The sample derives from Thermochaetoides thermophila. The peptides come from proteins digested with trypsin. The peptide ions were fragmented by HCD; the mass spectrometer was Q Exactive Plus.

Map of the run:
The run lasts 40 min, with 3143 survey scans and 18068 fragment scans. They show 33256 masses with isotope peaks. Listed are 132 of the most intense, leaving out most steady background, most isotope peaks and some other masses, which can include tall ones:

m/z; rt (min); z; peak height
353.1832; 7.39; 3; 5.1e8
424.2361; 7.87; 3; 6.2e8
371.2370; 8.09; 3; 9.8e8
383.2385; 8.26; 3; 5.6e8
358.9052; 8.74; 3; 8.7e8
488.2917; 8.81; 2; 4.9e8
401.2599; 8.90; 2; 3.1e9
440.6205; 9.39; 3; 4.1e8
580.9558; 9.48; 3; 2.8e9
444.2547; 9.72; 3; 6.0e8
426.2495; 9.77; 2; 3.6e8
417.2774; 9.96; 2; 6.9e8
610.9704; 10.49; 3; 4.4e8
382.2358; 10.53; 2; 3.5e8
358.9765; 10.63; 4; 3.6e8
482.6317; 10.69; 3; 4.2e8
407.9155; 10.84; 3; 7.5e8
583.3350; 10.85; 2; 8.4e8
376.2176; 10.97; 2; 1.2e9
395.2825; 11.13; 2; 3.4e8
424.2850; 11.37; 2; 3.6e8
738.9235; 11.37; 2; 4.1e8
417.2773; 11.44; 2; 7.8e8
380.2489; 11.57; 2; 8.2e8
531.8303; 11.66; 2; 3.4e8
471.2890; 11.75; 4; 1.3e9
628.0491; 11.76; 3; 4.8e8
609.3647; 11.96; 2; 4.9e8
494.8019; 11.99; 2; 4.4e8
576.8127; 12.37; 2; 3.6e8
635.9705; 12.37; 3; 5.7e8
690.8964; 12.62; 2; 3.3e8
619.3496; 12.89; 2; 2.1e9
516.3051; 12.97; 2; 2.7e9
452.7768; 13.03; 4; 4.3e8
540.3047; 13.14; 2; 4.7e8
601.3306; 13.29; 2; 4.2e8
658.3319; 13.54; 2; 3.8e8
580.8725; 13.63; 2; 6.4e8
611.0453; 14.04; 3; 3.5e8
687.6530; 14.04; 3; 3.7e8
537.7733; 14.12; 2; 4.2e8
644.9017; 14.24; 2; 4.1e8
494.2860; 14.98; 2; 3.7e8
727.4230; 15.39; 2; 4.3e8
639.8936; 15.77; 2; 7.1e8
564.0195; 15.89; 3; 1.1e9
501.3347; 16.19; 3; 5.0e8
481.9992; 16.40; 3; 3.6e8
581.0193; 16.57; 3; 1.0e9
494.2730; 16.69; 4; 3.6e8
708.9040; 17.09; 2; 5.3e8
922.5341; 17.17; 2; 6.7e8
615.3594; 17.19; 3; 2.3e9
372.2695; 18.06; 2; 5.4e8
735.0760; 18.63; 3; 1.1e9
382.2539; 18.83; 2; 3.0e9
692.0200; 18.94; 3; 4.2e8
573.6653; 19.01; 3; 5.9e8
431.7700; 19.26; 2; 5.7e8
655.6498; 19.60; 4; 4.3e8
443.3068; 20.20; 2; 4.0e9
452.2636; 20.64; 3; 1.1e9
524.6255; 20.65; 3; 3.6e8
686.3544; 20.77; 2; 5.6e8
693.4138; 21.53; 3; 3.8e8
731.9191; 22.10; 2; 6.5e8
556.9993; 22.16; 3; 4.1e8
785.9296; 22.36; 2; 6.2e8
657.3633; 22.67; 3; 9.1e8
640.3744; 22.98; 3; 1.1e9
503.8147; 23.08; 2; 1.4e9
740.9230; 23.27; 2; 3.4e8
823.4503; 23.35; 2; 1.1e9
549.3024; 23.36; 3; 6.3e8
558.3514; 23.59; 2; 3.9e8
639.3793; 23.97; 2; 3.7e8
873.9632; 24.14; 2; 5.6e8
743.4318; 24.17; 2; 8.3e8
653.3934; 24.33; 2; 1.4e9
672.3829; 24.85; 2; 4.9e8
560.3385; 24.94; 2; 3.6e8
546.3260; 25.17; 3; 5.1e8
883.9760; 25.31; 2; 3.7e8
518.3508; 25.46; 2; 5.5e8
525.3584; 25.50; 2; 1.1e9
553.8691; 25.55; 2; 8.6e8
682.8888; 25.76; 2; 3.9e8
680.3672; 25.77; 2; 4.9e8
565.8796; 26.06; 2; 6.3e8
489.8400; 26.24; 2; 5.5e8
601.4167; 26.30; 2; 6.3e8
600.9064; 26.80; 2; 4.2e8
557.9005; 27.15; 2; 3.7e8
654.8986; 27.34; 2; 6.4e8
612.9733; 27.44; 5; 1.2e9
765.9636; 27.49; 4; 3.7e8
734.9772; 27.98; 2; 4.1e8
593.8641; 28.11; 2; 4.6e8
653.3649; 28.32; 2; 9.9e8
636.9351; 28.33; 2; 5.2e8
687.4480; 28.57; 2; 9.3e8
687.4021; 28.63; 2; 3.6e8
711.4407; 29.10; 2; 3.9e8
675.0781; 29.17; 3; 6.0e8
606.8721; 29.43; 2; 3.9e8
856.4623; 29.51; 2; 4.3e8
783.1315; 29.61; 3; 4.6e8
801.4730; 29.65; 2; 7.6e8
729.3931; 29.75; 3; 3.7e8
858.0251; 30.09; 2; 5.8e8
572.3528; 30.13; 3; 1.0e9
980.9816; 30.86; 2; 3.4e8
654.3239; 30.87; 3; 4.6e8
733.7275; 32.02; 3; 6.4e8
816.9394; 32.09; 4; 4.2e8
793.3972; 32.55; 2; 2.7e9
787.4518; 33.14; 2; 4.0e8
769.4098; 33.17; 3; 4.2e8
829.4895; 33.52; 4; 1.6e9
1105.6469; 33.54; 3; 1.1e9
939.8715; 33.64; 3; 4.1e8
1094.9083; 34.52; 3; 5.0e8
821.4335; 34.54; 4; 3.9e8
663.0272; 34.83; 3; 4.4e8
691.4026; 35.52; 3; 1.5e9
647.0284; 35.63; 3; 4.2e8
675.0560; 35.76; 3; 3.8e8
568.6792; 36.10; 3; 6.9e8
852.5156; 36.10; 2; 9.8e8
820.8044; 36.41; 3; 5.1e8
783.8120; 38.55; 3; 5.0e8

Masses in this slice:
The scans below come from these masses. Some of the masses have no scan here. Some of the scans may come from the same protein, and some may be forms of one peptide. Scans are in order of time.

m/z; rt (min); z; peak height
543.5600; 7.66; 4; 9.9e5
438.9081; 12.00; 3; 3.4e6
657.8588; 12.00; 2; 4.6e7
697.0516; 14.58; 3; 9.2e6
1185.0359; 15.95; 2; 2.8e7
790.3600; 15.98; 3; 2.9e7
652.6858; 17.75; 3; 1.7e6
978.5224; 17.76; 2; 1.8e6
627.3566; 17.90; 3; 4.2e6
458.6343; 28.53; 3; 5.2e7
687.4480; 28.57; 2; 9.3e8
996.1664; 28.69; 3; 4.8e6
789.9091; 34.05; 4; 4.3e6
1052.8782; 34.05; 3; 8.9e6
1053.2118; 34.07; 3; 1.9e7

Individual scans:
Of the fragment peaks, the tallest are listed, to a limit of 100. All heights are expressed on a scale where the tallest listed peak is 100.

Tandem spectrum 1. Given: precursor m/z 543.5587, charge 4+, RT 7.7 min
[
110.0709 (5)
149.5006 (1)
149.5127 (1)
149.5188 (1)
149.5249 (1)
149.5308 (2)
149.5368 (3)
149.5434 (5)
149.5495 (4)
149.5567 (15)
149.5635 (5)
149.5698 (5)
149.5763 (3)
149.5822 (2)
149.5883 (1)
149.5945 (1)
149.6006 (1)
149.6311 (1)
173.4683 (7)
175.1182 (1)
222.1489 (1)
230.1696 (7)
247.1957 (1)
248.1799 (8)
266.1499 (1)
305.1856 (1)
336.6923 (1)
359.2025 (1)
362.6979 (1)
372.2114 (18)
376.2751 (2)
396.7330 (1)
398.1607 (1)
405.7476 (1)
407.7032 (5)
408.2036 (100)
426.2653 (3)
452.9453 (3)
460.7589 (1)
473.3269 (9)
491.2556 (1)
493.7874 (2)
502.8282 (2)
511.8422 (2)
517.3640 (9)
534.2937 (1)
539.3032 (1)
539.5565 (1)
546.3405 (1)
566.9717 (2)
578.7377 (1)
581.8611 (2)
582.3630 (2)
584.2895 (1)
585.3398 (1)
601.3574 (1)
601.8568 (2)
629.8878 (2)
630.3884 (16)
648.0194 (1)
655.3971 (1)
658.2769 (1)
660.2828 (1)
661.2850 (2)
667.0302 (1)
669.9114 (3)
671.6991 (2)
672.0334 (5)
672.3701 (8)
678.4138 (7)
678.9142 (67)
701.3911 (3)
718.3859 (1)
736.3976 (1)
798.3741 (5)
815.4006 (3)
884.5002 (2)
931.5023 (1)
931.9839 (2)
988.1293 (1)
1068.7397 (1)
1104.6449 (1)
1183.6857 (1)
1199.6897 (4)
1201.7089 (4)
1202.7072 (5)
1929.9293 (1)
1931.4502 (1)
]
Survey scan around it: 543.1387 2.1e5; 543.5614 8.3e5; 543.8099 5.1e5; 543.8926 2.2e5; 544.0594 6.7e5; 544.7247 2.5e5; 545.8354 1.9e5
Peak identities:
* 222.15 = b2^2
* 230.17 = intact tag
* 266.15 = internal-PPA
* 376.28 = y1
* 408.20 = b5^2
* 426.27 = b2-NH3
* 452.95 = y9^3
* 473.33 = y2
* 502.83 = y5^2
* 539.30 = parent-NH3^4
* 539.56 = parent-NH3^4 isotope
* 546.34 = y6^2
* 566.97 = b12^3
* 581.86 = y7^2
* 582.36 = y7^2 isotope
* 584.29 = b9^2
* 630.39 = y8^2
* 669.91 = y9-H2O^2
* 678.91 = y9^2
* 798.37 = b5-NH3
* 815.40 = b5
Candidate sequences:
  (tmt)-GRPC(cam)DPPASSSK(tmt)PK(tmt), 95%
From: Protein ARV (CTHT_0032990, G0S5H6, Chaetomium thermophilum)

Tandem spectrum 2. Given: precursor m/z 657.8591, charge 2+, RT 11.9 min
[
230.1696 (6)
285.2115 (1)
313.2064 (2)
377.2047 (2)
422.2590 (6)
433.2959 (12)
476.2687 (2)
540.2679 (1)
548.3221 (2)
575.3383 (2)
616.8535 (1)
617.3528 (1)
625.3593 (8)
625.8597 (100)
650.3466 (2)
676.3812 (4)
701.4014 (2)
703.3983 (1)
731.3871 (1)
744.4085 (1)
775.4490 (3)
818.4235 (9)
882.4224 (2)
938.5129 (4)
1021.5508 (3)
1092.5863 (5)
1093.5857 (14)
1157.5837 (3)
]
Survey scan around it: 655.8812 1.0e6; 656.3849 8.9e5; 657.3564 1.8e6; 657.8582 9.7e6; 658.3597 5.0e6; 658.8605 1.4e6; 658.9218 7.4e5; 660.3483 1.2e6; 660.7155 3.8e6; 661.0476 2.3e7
Peak identities:
* 230.17 = intact tag
* 377.20 = b1
* 433.30 = y2
* 476.27 = b2-CH4SO
* 540.27 = b2
* 548.32 = y3
* 575.34 = b3-CH4SO
* 625.86 = parent-CH4SO^2
* 676.38 = y4
* 703.40 = b4-CH4SO
* 775.45 = y5
* 818.42 = b5-CH4SO
* 882.42 = b5
* 938.51 = y6
Candidate sequences:
  (tmt)-M(ox)YVQDGK(tmt), 90%
From: Glucanase (CTHT_0045780, G0S9G3, Chaetomium thermophilum)

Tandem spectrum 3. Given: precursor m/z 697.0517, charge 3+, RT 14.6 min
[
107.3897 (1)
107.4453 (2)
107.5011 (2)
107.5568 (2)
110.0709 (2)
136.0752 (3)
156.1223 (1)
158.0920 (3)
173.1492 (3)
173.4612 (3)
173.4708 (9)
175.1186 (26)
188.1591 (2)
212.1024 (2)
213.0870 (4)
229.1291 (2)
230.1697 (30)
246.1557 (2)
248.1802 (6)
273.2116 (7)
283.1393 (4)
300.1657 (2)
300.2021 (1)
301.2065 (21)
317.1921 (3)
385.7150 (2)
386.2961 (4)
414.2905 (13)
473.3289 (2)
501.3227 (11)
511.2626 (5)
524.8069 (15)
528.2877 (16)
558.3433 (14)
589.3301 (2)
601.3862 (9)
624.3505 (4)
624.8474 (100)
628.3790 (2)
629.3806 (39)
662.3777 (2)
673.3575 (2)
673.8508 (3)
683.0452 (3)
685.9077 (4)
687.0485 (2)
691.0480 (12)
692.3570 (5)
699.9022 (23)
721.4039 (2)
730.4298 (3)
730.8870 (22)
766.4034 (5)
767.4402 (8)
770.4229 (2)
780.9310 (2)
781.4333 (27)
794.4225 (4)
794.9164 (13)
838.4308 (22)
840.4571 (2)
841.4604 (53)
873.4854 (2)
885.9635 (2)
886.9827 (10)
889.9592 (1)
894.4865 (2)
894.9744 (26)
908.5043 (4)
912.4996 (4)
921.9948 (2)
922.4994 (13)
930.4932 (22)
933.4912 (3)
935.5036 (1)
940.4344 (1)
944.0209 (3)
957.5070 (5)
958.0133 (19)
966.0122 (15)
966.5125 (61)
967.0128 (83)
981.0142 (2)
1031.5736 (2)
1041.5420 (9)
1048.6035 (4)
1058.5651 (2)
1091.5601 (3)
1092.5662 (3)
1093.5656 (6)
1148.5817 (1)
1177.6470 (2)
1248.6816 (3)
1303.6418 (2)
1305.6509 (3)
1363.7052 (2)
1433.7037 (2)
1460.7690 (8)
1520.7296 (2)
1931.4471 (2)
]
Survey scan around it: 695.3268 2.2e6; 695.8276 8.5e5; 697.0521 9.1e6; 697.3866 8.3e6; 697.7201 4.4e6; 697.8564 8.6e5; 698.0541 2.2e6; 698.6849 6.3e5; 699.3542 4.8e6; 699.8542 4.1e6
Peak identities:
* 136.08 = immonium Y
* 158.09 = y1-NH3
* 175.12 = y1
* 212.10 = internal-PN
* 213.09 = internal-PD
* 229.13 = y2-NH3
* 230.17 = intact tag
* 246.16 = y2
* 273.21 = a1
* 283.14 = internal-PNA
* 300.17 = y3-NH3
* 301.21 = b1
* 317.19 = y3
* 386.30 = a2
* 414.29 = b2
* 473.33 = a3
* 501.32 = b3
* 511.26 = y5-NH3
* 524.81 = y7^2
* 528.29 = y5
* 558.34 = b4
* 589.33 = y8^2
* 601.39 = a5
* 624.85 = y9^2
* 629.38 = b5
* 673.36 = y10-H2O^2
* 673.85 = y10-NH3^2
* 691.05 = parent-H2O^3
* 699.90 = b10^2
* 721.40 = internal-AEK(tmt)Y
* 730.89 = y11^2
* 766.40 = y12^2
* 770.42 = internal-PDAEK(tmt)
* 781.43 = b11^2
* 794.92 = y13^2
* 838.43 = y14^2
* 841.46 = b7
* 885.96 = y15-H2O^2
* 886.98 = b13^2
* 894.49 = b8-H2O
* 894.97 = y15^2
* 912.50 = b8
* 922.50 = b14^2
* 933.49 = internal-PDAEK(tmt)Y
* 958.01 = b15^2
* 1031.57 = y7-NH3
* 1041.54 = b9
* 1048.60 = y7
* 1177.65 = y8
* 1248.68 = y9
* 1363.71 = y10
* 1460.77 = y11
Candidate sequences:
  (tmt)-ALSGAPDAEK(tmt)YPNAAR, 99%
From: Elongation factor 1-beta (CTHT_0047780, G0SAU1, Chaetomium thermophilum)

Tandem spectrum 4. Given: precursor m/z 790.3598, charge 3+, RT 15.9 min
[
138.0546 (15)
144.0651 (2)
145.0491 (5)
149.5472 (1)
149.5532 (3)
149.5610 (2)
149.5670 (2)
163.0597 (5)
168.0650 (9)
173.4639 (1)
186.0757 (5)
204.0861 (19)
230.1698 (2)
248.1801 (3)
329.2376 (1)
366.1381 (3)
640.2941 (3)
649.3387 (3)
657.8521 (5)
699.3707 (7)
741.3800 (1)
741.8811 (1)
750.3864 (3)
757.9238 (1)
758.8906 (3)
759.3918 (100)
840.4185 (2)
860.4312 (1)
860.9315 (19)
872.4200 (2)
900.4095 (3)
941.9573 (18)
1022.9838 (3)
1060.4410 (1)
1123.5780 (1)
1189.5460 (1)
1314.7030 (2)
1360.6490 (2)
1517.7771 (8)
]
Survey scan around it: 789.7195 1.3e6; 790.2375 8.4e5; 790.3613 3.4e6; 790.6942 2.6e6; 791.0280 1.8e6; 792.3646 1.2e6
Peak identities:
* 138.05 = HexNAc fragment
* 144.07 = HexNAc fragment
* 168.07 = HexNAc-2H2O
* 186.08 = HexNAc-H2O
* 204.09 = HexNAc
* 230.17 = intact tag
* 329.24 = b1
* 366.14 = HexHexNAc
* 657.85 = Y0^2
* 759.39 = Y1^2
* 860.93 = Y2^2
* 872.42 = y7
* 941.96 = Y3^2
* 1022.98 = Y4^2
* 1123.58 = b8-NH3
* 1314.70 = Y0
* 1517.78 = Y1
Candidate sequences:
  (tmt)-VN(HexNAc2Hex4)VTNYYGR, 90%
From: Glucanase (CTHT_0045780, G0S9G3, Chaetomium thermophilum)

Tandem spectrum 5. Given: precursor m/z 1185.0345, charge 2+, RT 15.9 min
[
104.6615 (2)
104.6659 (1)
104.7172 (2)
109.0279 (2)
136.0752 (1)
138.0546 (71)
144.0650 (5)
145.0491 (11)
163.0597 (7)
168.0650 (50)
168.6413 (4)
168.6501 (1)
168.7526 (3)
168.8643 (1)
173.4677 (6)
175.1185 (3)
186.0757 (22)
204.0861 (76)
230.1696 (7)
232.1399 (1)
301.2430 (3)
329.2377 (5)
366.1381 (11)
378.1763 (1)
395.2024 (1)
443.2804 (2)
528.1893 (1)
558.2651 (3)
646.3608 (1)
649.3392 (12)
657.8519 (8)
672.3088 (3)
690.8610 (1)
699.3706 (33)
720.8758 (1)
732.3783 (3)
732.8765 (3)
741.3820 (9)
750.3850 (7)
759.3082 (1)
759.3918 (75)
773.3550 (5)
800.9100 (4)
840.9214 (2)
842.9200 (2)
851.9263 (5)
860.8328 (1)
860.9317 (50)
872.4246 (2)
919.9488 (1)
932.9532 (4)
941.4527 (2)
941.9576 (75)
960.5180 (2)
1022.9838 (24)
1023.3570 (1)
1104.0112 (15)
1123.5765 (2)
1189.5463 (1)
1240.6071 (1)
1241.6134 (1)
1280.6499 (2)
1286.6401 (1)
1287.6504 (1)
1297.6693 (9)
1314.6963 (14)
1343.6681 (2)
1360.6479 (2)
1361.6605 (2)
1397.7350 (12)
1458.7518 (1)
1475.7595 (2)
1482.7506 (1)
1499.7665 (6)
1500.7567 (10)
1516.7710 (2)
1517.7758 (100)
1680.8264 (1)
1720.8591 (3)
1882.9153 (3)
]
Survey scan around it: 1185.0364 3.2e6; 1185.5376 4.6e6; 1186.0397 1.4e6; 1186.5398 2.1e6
Peak identities:
* 136.08 = immonium Y
* 138.05 = HexNAc fragment
* 144.07 = HexNAc fragment
* 168.07 = HexNAc-2H2O
* 175.12 = y1
* 186.08 = HexNAc-H2O
* 204.09 = HexNAc
* 230.17 = intact tag
* 232.14 = y2
* 301.24 = a1
* 329.24 = b1
* 366.14 = HexHexNAc
* 378.18 = y3-NH3
* 395.20 = y3
* 443.28 = b2
* 528.19 = Hex2HexNAc
* 558.27 = y4
* 657.85 = Y0^2
* 672.31 = y5
* 759.39 = Y1^2
* 773.36 = y6
* 860.93 = Y2^2
* 872.42 = y7
* 941.96 = Y3^2
* 1022.98 = Y4^2
* 1104.01 = Y5^2
* 1314.70 = Y0
* 1517.78 = Y1
* 1720.86 = Y2
* 1882.92 = Y3
Candidate sequences:
  (tmt)-VN(HexNAc2Hex4)VTNYYGR, 90%
From: Glucanase (CTHT_0045780, G0S9G3, Chaetomium thermophilum)

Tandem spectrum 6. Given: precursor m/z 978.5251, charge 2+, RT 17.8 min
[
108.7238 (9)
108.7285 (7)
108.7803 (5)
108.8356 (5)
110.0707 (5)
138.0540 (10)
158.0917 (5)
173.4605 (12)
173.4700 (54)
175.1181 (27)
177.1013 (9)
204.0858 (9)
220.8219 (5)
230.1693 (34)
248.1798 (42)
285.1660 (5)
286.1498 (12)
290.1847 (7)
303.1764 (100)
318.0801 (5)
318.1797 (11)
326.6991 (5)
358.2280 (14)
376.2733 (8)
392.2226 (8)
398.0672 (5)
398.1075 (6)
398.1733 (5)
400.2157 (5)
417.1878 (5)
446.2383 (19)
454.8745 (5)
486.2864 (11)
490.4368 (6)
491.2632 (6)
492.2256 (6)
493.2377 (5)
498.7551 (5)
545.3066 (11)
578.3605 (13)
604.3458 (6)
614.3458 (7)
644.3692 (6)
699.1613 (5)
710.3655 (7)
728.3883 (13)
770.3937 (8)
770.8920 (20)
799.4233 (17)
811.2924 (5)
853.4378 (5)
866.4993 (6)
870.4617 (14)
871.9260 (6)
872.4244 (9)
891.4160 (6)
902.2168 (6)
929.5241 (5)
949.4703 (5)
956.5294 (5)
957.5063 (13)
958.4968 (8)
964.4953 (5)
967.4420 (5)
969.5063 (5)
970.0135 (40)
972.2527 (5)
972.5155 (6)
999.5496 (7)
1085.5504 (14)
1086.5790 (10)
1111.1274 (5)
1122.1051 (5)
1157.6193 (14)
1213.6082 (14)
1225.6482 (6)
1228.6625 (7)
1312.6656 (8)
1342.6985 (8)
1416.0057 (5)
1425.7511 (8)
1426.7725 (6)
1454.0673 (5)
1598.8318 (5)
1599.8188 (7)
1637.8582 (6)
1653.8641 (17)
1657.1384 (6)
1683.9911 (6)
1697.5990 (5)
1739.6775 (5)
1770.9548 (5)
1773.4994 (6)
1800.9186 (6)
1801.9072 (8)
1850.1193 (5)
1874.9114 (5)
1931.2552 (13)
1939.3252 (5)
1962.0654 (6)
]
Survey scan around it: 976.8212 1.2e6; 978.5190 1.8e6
Peak identities:
* 158.09 = y1-NH3
* 175.12 = y1
* 230.17 = intact tag
* 285.17 = y2-H2O
* 286.15 = y2-NH3
* 303.18 = y2
* 358.23 = b1
* 486.29 = b2
* 614.35 = b3
* 644.37 = y5
* 710.37 = b4-H2O
* 728.39 = b4
* 799.42 = b5
* 853.44 = b6-NH3
* 870.46 = b6
* 957.51 = b7
* 969.51 = parent-H2O^2
* 970.01 = parent-NH3^2
* 999.55 = y9
* 1085.55 = b9
* 1086.58 = y10
* 1157.62 = y11
* 1213.61 = b10
* 1228.66 = y12
* 1312.67 = b11
* 1342.70 = y13
* 1425.75 = b12
* 1598.83 = y15
* 1653.86 = b14
Candidate sequences:
  (tmt)-QQQNAASGAQVILDQR, 99%
From: tRNA pseudouridine(55) synthase (CTHT_0062270, G0SE35, Chaetomium thermophilum)

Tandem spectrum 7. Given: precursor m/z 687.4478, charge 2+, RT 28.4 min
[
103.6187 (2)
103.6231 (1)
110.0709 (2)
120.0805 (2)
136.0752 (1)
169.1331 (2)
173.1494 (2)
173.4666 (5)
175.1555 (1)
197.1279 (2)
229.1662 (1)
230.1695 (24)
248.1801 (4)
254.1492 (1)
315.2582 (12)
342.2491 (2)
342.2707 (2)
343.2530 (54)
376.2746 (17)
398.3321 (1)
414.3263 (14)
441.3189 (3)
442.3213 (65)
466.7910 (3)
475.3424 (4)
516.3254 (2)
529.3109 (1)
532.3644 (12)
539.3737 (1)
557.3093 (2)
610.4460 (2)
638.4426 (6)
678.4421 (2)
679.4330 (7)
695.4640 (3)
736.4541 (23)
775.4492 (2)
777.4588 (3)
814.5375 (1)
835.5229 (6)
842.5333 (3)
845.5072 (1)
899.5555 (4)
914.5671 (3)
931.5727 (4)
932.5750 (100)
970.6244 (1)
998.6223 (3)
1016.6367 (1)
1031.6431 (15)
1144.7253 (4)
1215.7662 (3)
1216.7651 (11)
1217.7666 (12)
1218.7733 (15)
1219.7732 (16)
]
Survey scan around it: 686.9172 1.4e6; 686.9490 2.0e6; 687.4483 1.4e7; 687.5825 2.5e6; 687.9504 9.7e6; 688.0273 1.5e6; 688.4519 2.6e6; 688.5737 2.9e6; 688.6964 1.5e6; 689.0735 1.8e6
Peak identities:
* 120.08 = immonium F
* 169.13 = internal-VP-CO
* 197.13 = internal-VP
* 230.17 = intact tag
* 254.15 = internal-PVG
* 315.26 = a1
* 343.25 = b1
* 376.27 = y1
* 414.33 = a2
* 442.32 = b2
* 466.79 = y7^2
* 475.34 = y2
* 516.33 = y8^2
* 532.36 = y3
* 539.37 = b3
* 557.31 = internal-PVGFGV
* 610.45 = a4
* 638.44 = b4
* 678.44 = parent-H2O^2
* 679.43 = y4
* 695.46 = b5
* 736.45 = y5
* 814.54 = a6
* 835.52 = y6
* 842.53 = b6
* 899.56 = b7
* 932.58 = y7
* 970.62 = a8
* 998.62 = b8
* 1031.64 = y8
Candidate sequences:
  (tmt)-LVPVGFGVK(tmt), 99%
From: Elongation factor 1-beta (CTHT_0047780, G0SAU1, Chaetomium thermophilum)

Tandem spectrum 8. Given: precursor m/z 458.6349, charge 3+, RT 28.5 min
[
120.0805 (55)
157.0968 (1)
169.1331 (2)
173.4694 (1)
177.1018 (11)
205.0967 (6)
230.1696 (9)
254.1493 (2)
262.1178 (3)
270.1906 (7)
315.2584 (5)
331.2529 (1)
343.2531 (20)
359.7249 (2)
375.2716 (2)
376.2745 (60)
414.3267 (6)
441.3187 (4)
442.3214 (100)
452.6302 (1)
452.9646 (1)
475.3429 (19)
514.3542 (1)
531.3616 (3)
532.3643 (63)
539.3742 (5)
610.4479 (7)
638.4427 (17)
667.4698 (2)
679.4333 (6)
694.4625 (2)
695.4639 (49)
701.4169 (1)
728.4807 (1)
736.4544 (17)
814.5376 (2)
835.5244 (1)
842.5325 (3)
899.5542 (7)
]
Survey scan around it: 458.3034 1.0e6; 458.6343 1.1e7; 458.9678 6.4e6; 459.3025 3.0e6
The same neutral mass as scan 7, at another charge and at about the same time. Shared peaks include that scan's b6, b7, y1, y2, y3, y4, y5 and y6.
Peak identities:
* 120.08 = immonium F
* 157.10 = internal-VG
* 177.10 = internal-GF-CO
* 205.10 = internal-GF
* 230.17 = intact tag
* 254.15 = internal-PVG
* 262.12 = internal-GFG
* 315.26 = a1
* 343.25 = b1
* 376.27 = y1
* 414.33 = a2
* 442.32 = b2
* 452.63 = parent-H2O^3
* 452.96 = parent-H2O^3 isotope
* 475.34 = y2
* 514.35 = y3-H2O
* 532.36 = y3
* 539.37 = b3
* 610.45 = a4
* 638.44 = b4
* 667.47 = a5
* 679.43 = y4
* 695.46 = b5
* 736.45 = y5
* 814.54 = a6
* 835.52 = y6
* 842.53 = b6
* 899.55 = b7
Candidate sequences:
  (tmt)-LVPVGFGVK(tmt), 99%
From: Elongation factor 1-beta (CTHT_0047780, G0SAU1, Chaetomium thermophilum)

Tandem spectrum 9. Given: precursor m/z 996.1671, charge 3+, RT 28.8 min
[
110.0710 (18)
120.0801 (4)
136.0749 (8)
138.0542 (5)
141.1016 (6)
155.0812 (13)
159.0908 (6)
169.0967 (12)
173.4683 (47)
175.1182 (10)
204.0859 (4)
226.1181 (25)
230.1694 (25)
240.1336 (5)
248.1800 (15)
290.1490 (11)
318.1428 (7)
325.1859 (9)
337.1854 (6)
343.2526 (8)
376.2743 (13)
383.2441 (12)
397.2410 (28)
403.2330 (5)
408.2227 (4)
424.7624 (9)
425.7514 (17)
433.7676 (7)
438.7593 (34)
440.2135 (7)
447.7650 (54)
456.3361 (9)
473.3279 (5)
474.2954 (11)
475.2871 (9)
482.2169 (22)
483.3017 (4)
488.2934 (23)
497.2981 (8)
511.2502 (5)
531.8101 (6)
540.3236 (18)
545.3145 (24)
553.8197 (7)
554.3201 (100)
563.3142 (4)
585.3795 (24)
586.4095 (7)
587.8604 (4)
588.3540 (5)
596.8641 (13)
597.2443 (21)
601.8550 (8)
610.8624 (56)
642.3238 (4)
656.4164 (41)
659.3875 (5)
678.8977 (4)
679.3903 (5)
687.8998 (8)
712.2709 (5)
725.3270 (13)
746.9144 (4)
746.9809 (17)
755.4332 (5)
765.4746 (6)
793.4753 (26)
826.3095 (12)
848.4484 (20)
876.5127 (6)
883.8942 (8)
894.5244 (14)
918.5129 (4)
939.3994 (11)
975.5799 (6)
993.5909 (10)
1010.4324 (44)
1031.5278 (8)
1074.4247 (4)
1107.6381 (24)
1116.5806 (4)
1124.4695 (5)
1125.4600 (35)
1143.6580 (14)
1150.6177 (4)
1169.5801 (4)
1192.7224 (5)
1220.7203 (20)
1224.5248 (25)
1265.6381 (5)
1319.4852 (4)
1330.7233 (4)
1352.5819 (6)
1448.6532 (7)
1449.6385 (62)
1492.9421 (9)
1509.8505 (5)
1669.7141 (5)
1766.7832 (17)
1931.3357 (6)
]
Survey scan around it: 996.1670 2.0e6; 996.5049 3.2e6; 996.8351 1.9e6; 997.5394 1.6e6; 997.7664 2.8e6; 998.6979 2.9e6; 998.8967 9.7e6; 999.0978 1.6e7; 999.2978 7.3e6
Peak identities:
* 110.07 = immonium H
* 120.08 = immonium F
* 136.07 = immonium Y
* 155.08 = internal-PG
* 175.12 = y1
* 226.12 = internal-PQ
* 230.17 = intact tag
* 318.14 = internal-PGY
* 325.19 = internal-NLP
* 343.25 = b1
* 397.24 = b5^2
* 438.76 = b6-H2O^2
* 440.21 = internal-PQVN(deam)
* 447.77 = b6^2
* 456.34 = b2
* 482.22 = y3
* 488.29 = b7-H2O^2
* 497.30 = b7^2
* 511.25 = internal-PQVN(deam)A
* 545.31 = b8-H2O^2
* 554.32 = b8^2
* 585.38 = b3
* 597.24 = y4
* 601.86 = b9-H2O^2
* 610.86 = b9^2
* 642.32 = internal-PGYPQV
* 656.42 = b4
* 659.39 = b10^2
* 678.90 = b11-H2O^2
* 679.39 = b11-NH3^2
* 687.90 = b11^2
* 712.27 = y5
* 725.33 = y12^2
* 765.47 = a5
* 793.48 = b5
* 826.31 = y6
* 876.51 = b6-H2O
* 883.89 = y15^2
* 894.52 = b6
* 939.40 = y7
* 975.58 = b7-H2O
* 993.59 = b7
* 1010.43 = y8
* 1107.64 = b8
* 1125.46 = y9
* 1192.72 = a9
* 1220.72 = b9
* 1224.52 = y10
* 1352.58 = y11
* 1449.64 = y12
* 1669.71 = y14
* 1766.78 = y15
Candidate sequences:
  (tmt)-LIEAHTVNLPGYPQVN(deam)ALNDDFC(cam)R, 99%
From: Glucanase (CTHT_0045780, G0S9G3, Chaetomium thermophilum)

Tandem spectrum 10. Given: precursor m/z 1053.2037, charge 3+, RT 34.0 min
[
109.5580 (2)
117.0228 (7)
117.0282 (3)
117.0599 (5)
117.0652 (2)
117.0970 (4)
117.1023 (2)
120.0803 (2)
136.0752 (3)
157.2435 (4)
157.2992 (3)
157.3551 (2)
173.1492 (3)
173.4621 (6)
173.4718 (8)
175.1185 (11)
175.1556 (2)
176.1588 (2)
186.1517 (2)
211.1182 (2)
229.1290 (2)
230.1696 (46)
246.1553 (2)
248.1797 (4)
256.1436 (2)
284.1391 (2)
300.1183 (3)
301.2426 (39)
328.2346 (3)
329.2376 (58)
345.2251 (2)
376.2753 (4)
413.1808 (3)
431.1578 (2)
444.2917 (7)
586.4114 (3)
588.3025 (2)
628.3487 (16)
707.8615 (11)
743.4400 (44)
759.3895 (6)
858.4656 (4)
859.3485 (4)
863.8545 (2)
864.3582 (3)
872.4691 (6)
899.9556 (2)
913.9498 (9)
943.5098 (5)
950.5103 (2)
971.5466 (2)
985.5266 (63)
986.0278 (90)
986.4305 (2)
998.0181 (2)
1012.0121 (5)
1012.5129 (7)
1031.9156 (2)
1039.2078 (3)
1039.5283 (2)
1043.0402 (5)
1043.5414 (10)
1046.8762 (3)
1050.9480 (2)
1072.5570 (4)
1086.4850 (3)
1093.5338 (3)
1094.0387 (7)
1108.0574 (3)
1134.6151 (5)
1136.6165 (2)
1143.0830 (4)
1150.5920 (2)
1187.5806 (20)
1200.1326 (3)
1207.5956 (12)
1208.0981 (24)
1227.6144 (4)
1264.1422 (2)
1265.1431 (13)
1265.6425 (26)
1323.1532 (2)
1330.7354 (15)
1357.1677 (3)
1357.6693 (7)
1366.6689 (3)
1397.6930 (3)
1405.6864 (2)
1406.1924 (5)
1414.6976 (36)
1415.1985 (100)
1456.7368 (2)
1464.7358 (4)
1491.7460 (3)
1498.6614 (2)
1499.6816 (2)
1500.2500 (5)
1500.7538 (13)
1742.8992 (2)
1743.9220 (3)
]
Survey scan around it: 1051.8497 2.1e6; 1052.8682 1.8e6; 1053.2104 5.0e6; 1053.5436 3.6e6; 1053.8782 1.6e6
Peak identities:
* 136.08 = immonium Y
* 175.12 = y1
* 229.13 = y2-NH3
* 230.17 = intact tag
* 246.16 = y2
* 256.14 = internal-PW-CO
* 284.14 = internal-PW
* 300.12 = internal-PSD
* 301.24 = a1
* 329.24 = b1
* 345.23 = y3
* 413.18 = internal-PWE
* 431.16 = internal-PSDM
* 444.29 = y4
* 588.30 = internal-PVYID
* 628.35 = b4
* 707.86 = b11^2
* 743.44 = y7
* 759.39 = b5
* 858.47 = y8
* 872.47 = b6
* 913.95 = b14^2
* 943.51 = b7
* 971.55 = y9
* 985.53 = y17^2
* 986.03 = y17^2 isotope
* 1012.01 = b16^2
* 1012.51 = b16^2 isotope
* 1043.04 = y18^2
* 1043.54 = y18^2 isotope
* 1046.88 = parent-H2O^3
* 1072.56 = b8
* 1093.53 = b17^2
* 1094.04 = b17^2 isotope
* 1134.62 = y10
* 1143.08 = y20^2
* 1187.58 = b9
* 1207.60 = b19^2
* 1208.10 = b19^2 isotope
* 1264.14 = b20^2
* 1265.14 = y22^2
* 1265.64 = y22^2 isotope
* 1330.74 = y12
* 1357.17 = b22^2
* 1357.67 = y24-NH3^2
* 1397.69 = b11-NH3
* 1405.69 = y25-H2O^2
* 1406.19 = y25-NH3^2
* 1491.75 = b25^2
* 1742.90 = y15
Candidate sequences:
  (tmt)-VPSDMLAEDARPWEPVYIDIGEVVAR picked at isotope +1, 90%
From: Large ribosomal subunit protein mL44 (CTHT_0032460, G0S570, Chaetomium thermophilum)

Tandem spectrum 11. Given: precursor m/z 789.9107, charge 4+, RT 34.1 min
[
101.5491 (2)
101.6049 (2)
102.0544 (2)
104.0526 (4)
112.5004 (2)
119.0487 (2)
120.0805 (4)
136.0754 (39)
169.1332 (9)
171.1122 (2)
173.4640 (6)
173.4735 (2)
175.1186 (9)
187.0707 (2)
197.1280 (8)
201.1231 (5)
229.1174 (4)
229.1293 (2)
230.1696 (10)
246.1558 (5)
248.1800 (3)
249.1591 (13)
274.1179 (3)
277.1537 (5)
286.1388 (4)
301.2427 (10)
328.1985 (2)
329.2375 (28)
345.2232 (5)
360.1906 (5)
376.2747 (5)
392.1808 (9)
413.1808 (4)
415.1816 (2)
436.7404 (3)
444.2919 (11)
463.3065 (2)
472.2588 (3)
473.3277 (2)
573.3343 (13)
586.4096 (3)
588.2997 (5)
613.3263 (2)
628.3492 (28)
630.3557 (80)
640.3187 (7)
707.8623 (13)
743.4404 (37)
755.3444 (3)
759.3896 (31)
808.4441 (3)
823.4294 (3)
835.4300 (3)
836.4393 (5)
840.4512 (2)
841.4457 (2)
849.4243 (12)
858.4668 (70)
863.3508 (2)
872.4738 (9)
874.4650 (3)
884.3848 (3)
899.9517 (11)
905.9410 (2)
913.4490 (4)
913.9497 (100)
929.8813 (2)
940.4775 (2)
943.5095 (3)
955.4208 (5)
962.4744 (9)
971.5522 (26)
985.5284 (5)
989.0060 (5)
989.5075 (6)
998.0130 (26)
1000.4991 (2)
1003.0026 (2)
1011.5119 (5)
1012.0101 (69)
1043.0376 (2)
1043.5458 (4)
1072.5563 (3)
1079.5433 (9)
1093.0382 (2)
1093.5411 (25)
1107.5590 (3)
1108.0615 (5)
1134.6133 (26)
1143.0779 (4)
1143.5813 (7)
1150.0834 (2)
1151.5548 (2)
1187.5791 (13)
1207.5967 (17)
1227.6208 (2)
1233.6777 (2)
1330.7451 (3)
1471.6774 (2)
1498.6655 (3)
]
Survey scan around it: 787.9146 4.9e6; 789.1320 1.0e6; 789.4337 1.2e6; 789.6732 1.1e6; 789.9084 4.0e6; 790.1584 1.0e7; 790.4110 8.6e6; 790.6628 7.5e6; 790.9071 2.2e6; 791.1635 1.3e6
Peak identities:
* 102.05 = immonium E
* 104.05 = immonium M
* 136.08 = immonium Y
* 169.13 = internal-PV-CO
* 171.11 = internal-IG
* 175.12 = y1
* 187.07 = internal-DA
* 197.13 = internal-PV
* 201.12 = internal-ID-CO
* 229.12 = internal-ID
* 229.13 = y2-NH3
* 230.17 = intact tag
* 246.16 = y2
* 249.16 = internal-YI-CO
* 277.15 = internal-YI
* 286.14 = internal-DIG
* 301.24 = a1
* 328.20 = y3-NH3
* 329.24 = b1
* 345.22 = y3
* 360.19 = internal-PVY
* 392.18 = internal-YID
* 413.18 = internal-PWE
* 415.18 = internal-DIGE
* 444.29 = y4
* 573.33 = y5
* 588.30 = internal-PVYID
* 613.33 = y6-NH3
* 628.35 = b4
* 630.36 = y6
* 707.86 = b11^2
* 743.44 = y7
* 759.39 = b5
* 823.43 = y14^2
* 840.45 = y8-H2O
* 841.45 = y8-NH3
* 849.42 = b13^2
* 858.47 = y8
* 872.47 = b6
* 913.95 = b14^2
* 943.51 = b7
* 962.47 = b15^2
* 971.55 = y9
* 985.53 = y17^2
* 1003.00 = b16-H2O^2
* 1012.01 = b16^2
* 1043.04 = y18^2
* 1043.55 = y18^2 isotope
* 1072.56 = b8
* 1093.54 = b17^2
* 1107.56 = y19^2
* 1108.06 = y19^2 isotope
* 1134.61 = y10
* 1143.08 = y20^2
* 1143.58 = y20^2 isotope
* 1150.08 = b18^2
* 1187.58 = b9
* 1207.60 = b19^2
* 1233.68 = y11
* 1330.75 = y12
Candidate sequences:
  (tmt)-VPSDMLAEDARPWEPVYIDIGEVVAR, 99%
From: Large ribosomal subunit protein mL44 (CTHT_0032460, G0S570, Chaetomium thermophilum)

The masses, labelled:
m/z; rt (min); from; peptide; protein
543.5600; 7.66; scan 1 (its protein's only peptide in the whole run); (tmt)-GRPC(cam)DPPASSSK(tmt)PK(tmt); Protein ARV (G0S5H6) (rests on one peptide)
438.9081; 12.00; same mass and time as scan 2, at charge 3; (tmt)-M(ox)YVQDGK(tmt); Glucanase (G0S9G3)
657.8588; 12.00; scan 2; (tmt)-M(ox)YVQDGK(tmt); Glucanase (G0S9G3)
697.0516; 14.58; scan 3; (tmt)-ALSGAPDAEK(tmt)YPNAAR; Elongation factor 1-beta (G0SAU1)
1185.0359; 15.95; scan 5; (tmt)-VN(HexNAc2Hex4)VTNYYGR; Glucanase (G0S9G3)
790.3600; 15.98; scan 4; (tmt)-VN(HexNAc2Hex4)VTNYYGR; Glucanase (G0S9G3)
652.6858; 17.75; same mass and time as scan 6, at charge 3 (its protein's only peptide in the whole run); (tmt)-QQQNAASGAQVILDQR; tRNA pseudouridine(55) synthase (G0SE35) (rests on one peptide)
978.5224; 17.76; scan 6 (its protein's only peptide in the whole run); (tmt)-QQQNAASGAQVILDQR; tRNA pseudouridine(55) synthase (G0SE35) (rests on one peptide)
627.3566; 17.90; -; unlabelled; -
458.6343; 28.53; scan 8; (tmt)-LVPVGFGVK(tmt); Elongation factor 1-beta (G0SAU1)
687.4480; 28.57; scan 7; (tmt)-LVPVGFGVK(tmt); Elongation factor 1-beta (G0SAU1)
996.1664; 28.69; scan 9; (tmt)-LIEAHTVNLPGYPQVN(deam)ALNDDFC(cam)R; Glucanase (G0S9G3)
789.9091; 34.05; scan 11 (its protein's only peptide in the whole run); (tmt)-VPSDMLAEDARPWEPVYIDIGEVVAR; Large ribosomal subunit protein mL44 (G0S570) (rests on one peptide)
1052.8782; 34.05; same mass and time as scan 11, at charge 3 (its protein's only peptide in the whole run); (tmt)-VPSDMLAEDARPWEPVYIDIGEVVAR; Large ribosomal subunit protein mL44 (G0S570) (rests on one peptide)
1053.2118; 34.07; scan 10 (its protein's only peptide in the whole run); (tmt)-VPSDMLAEDARPWEPVYIDIGEVVAR picked at isotope +1; Large ribosomal subunit protein mL44 (G0S570) (rests on one peptide)

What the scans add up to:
- Scans 2, 4, 5 and 9: 3 peptides of Glucanase (CTHT_0045780, G0S9G3, Chaetomium thermophilum). These scans cover residues 260-268 and 300-330 of its 425 residues.
- Scans 3, 7 and 8: 2 peptides of Elongation factor 1-beta (CTHT_0047780, G0SAU1, Chaetomium thermophilum). These scans cover residues 40-55 and 178-186 of its 226 residues.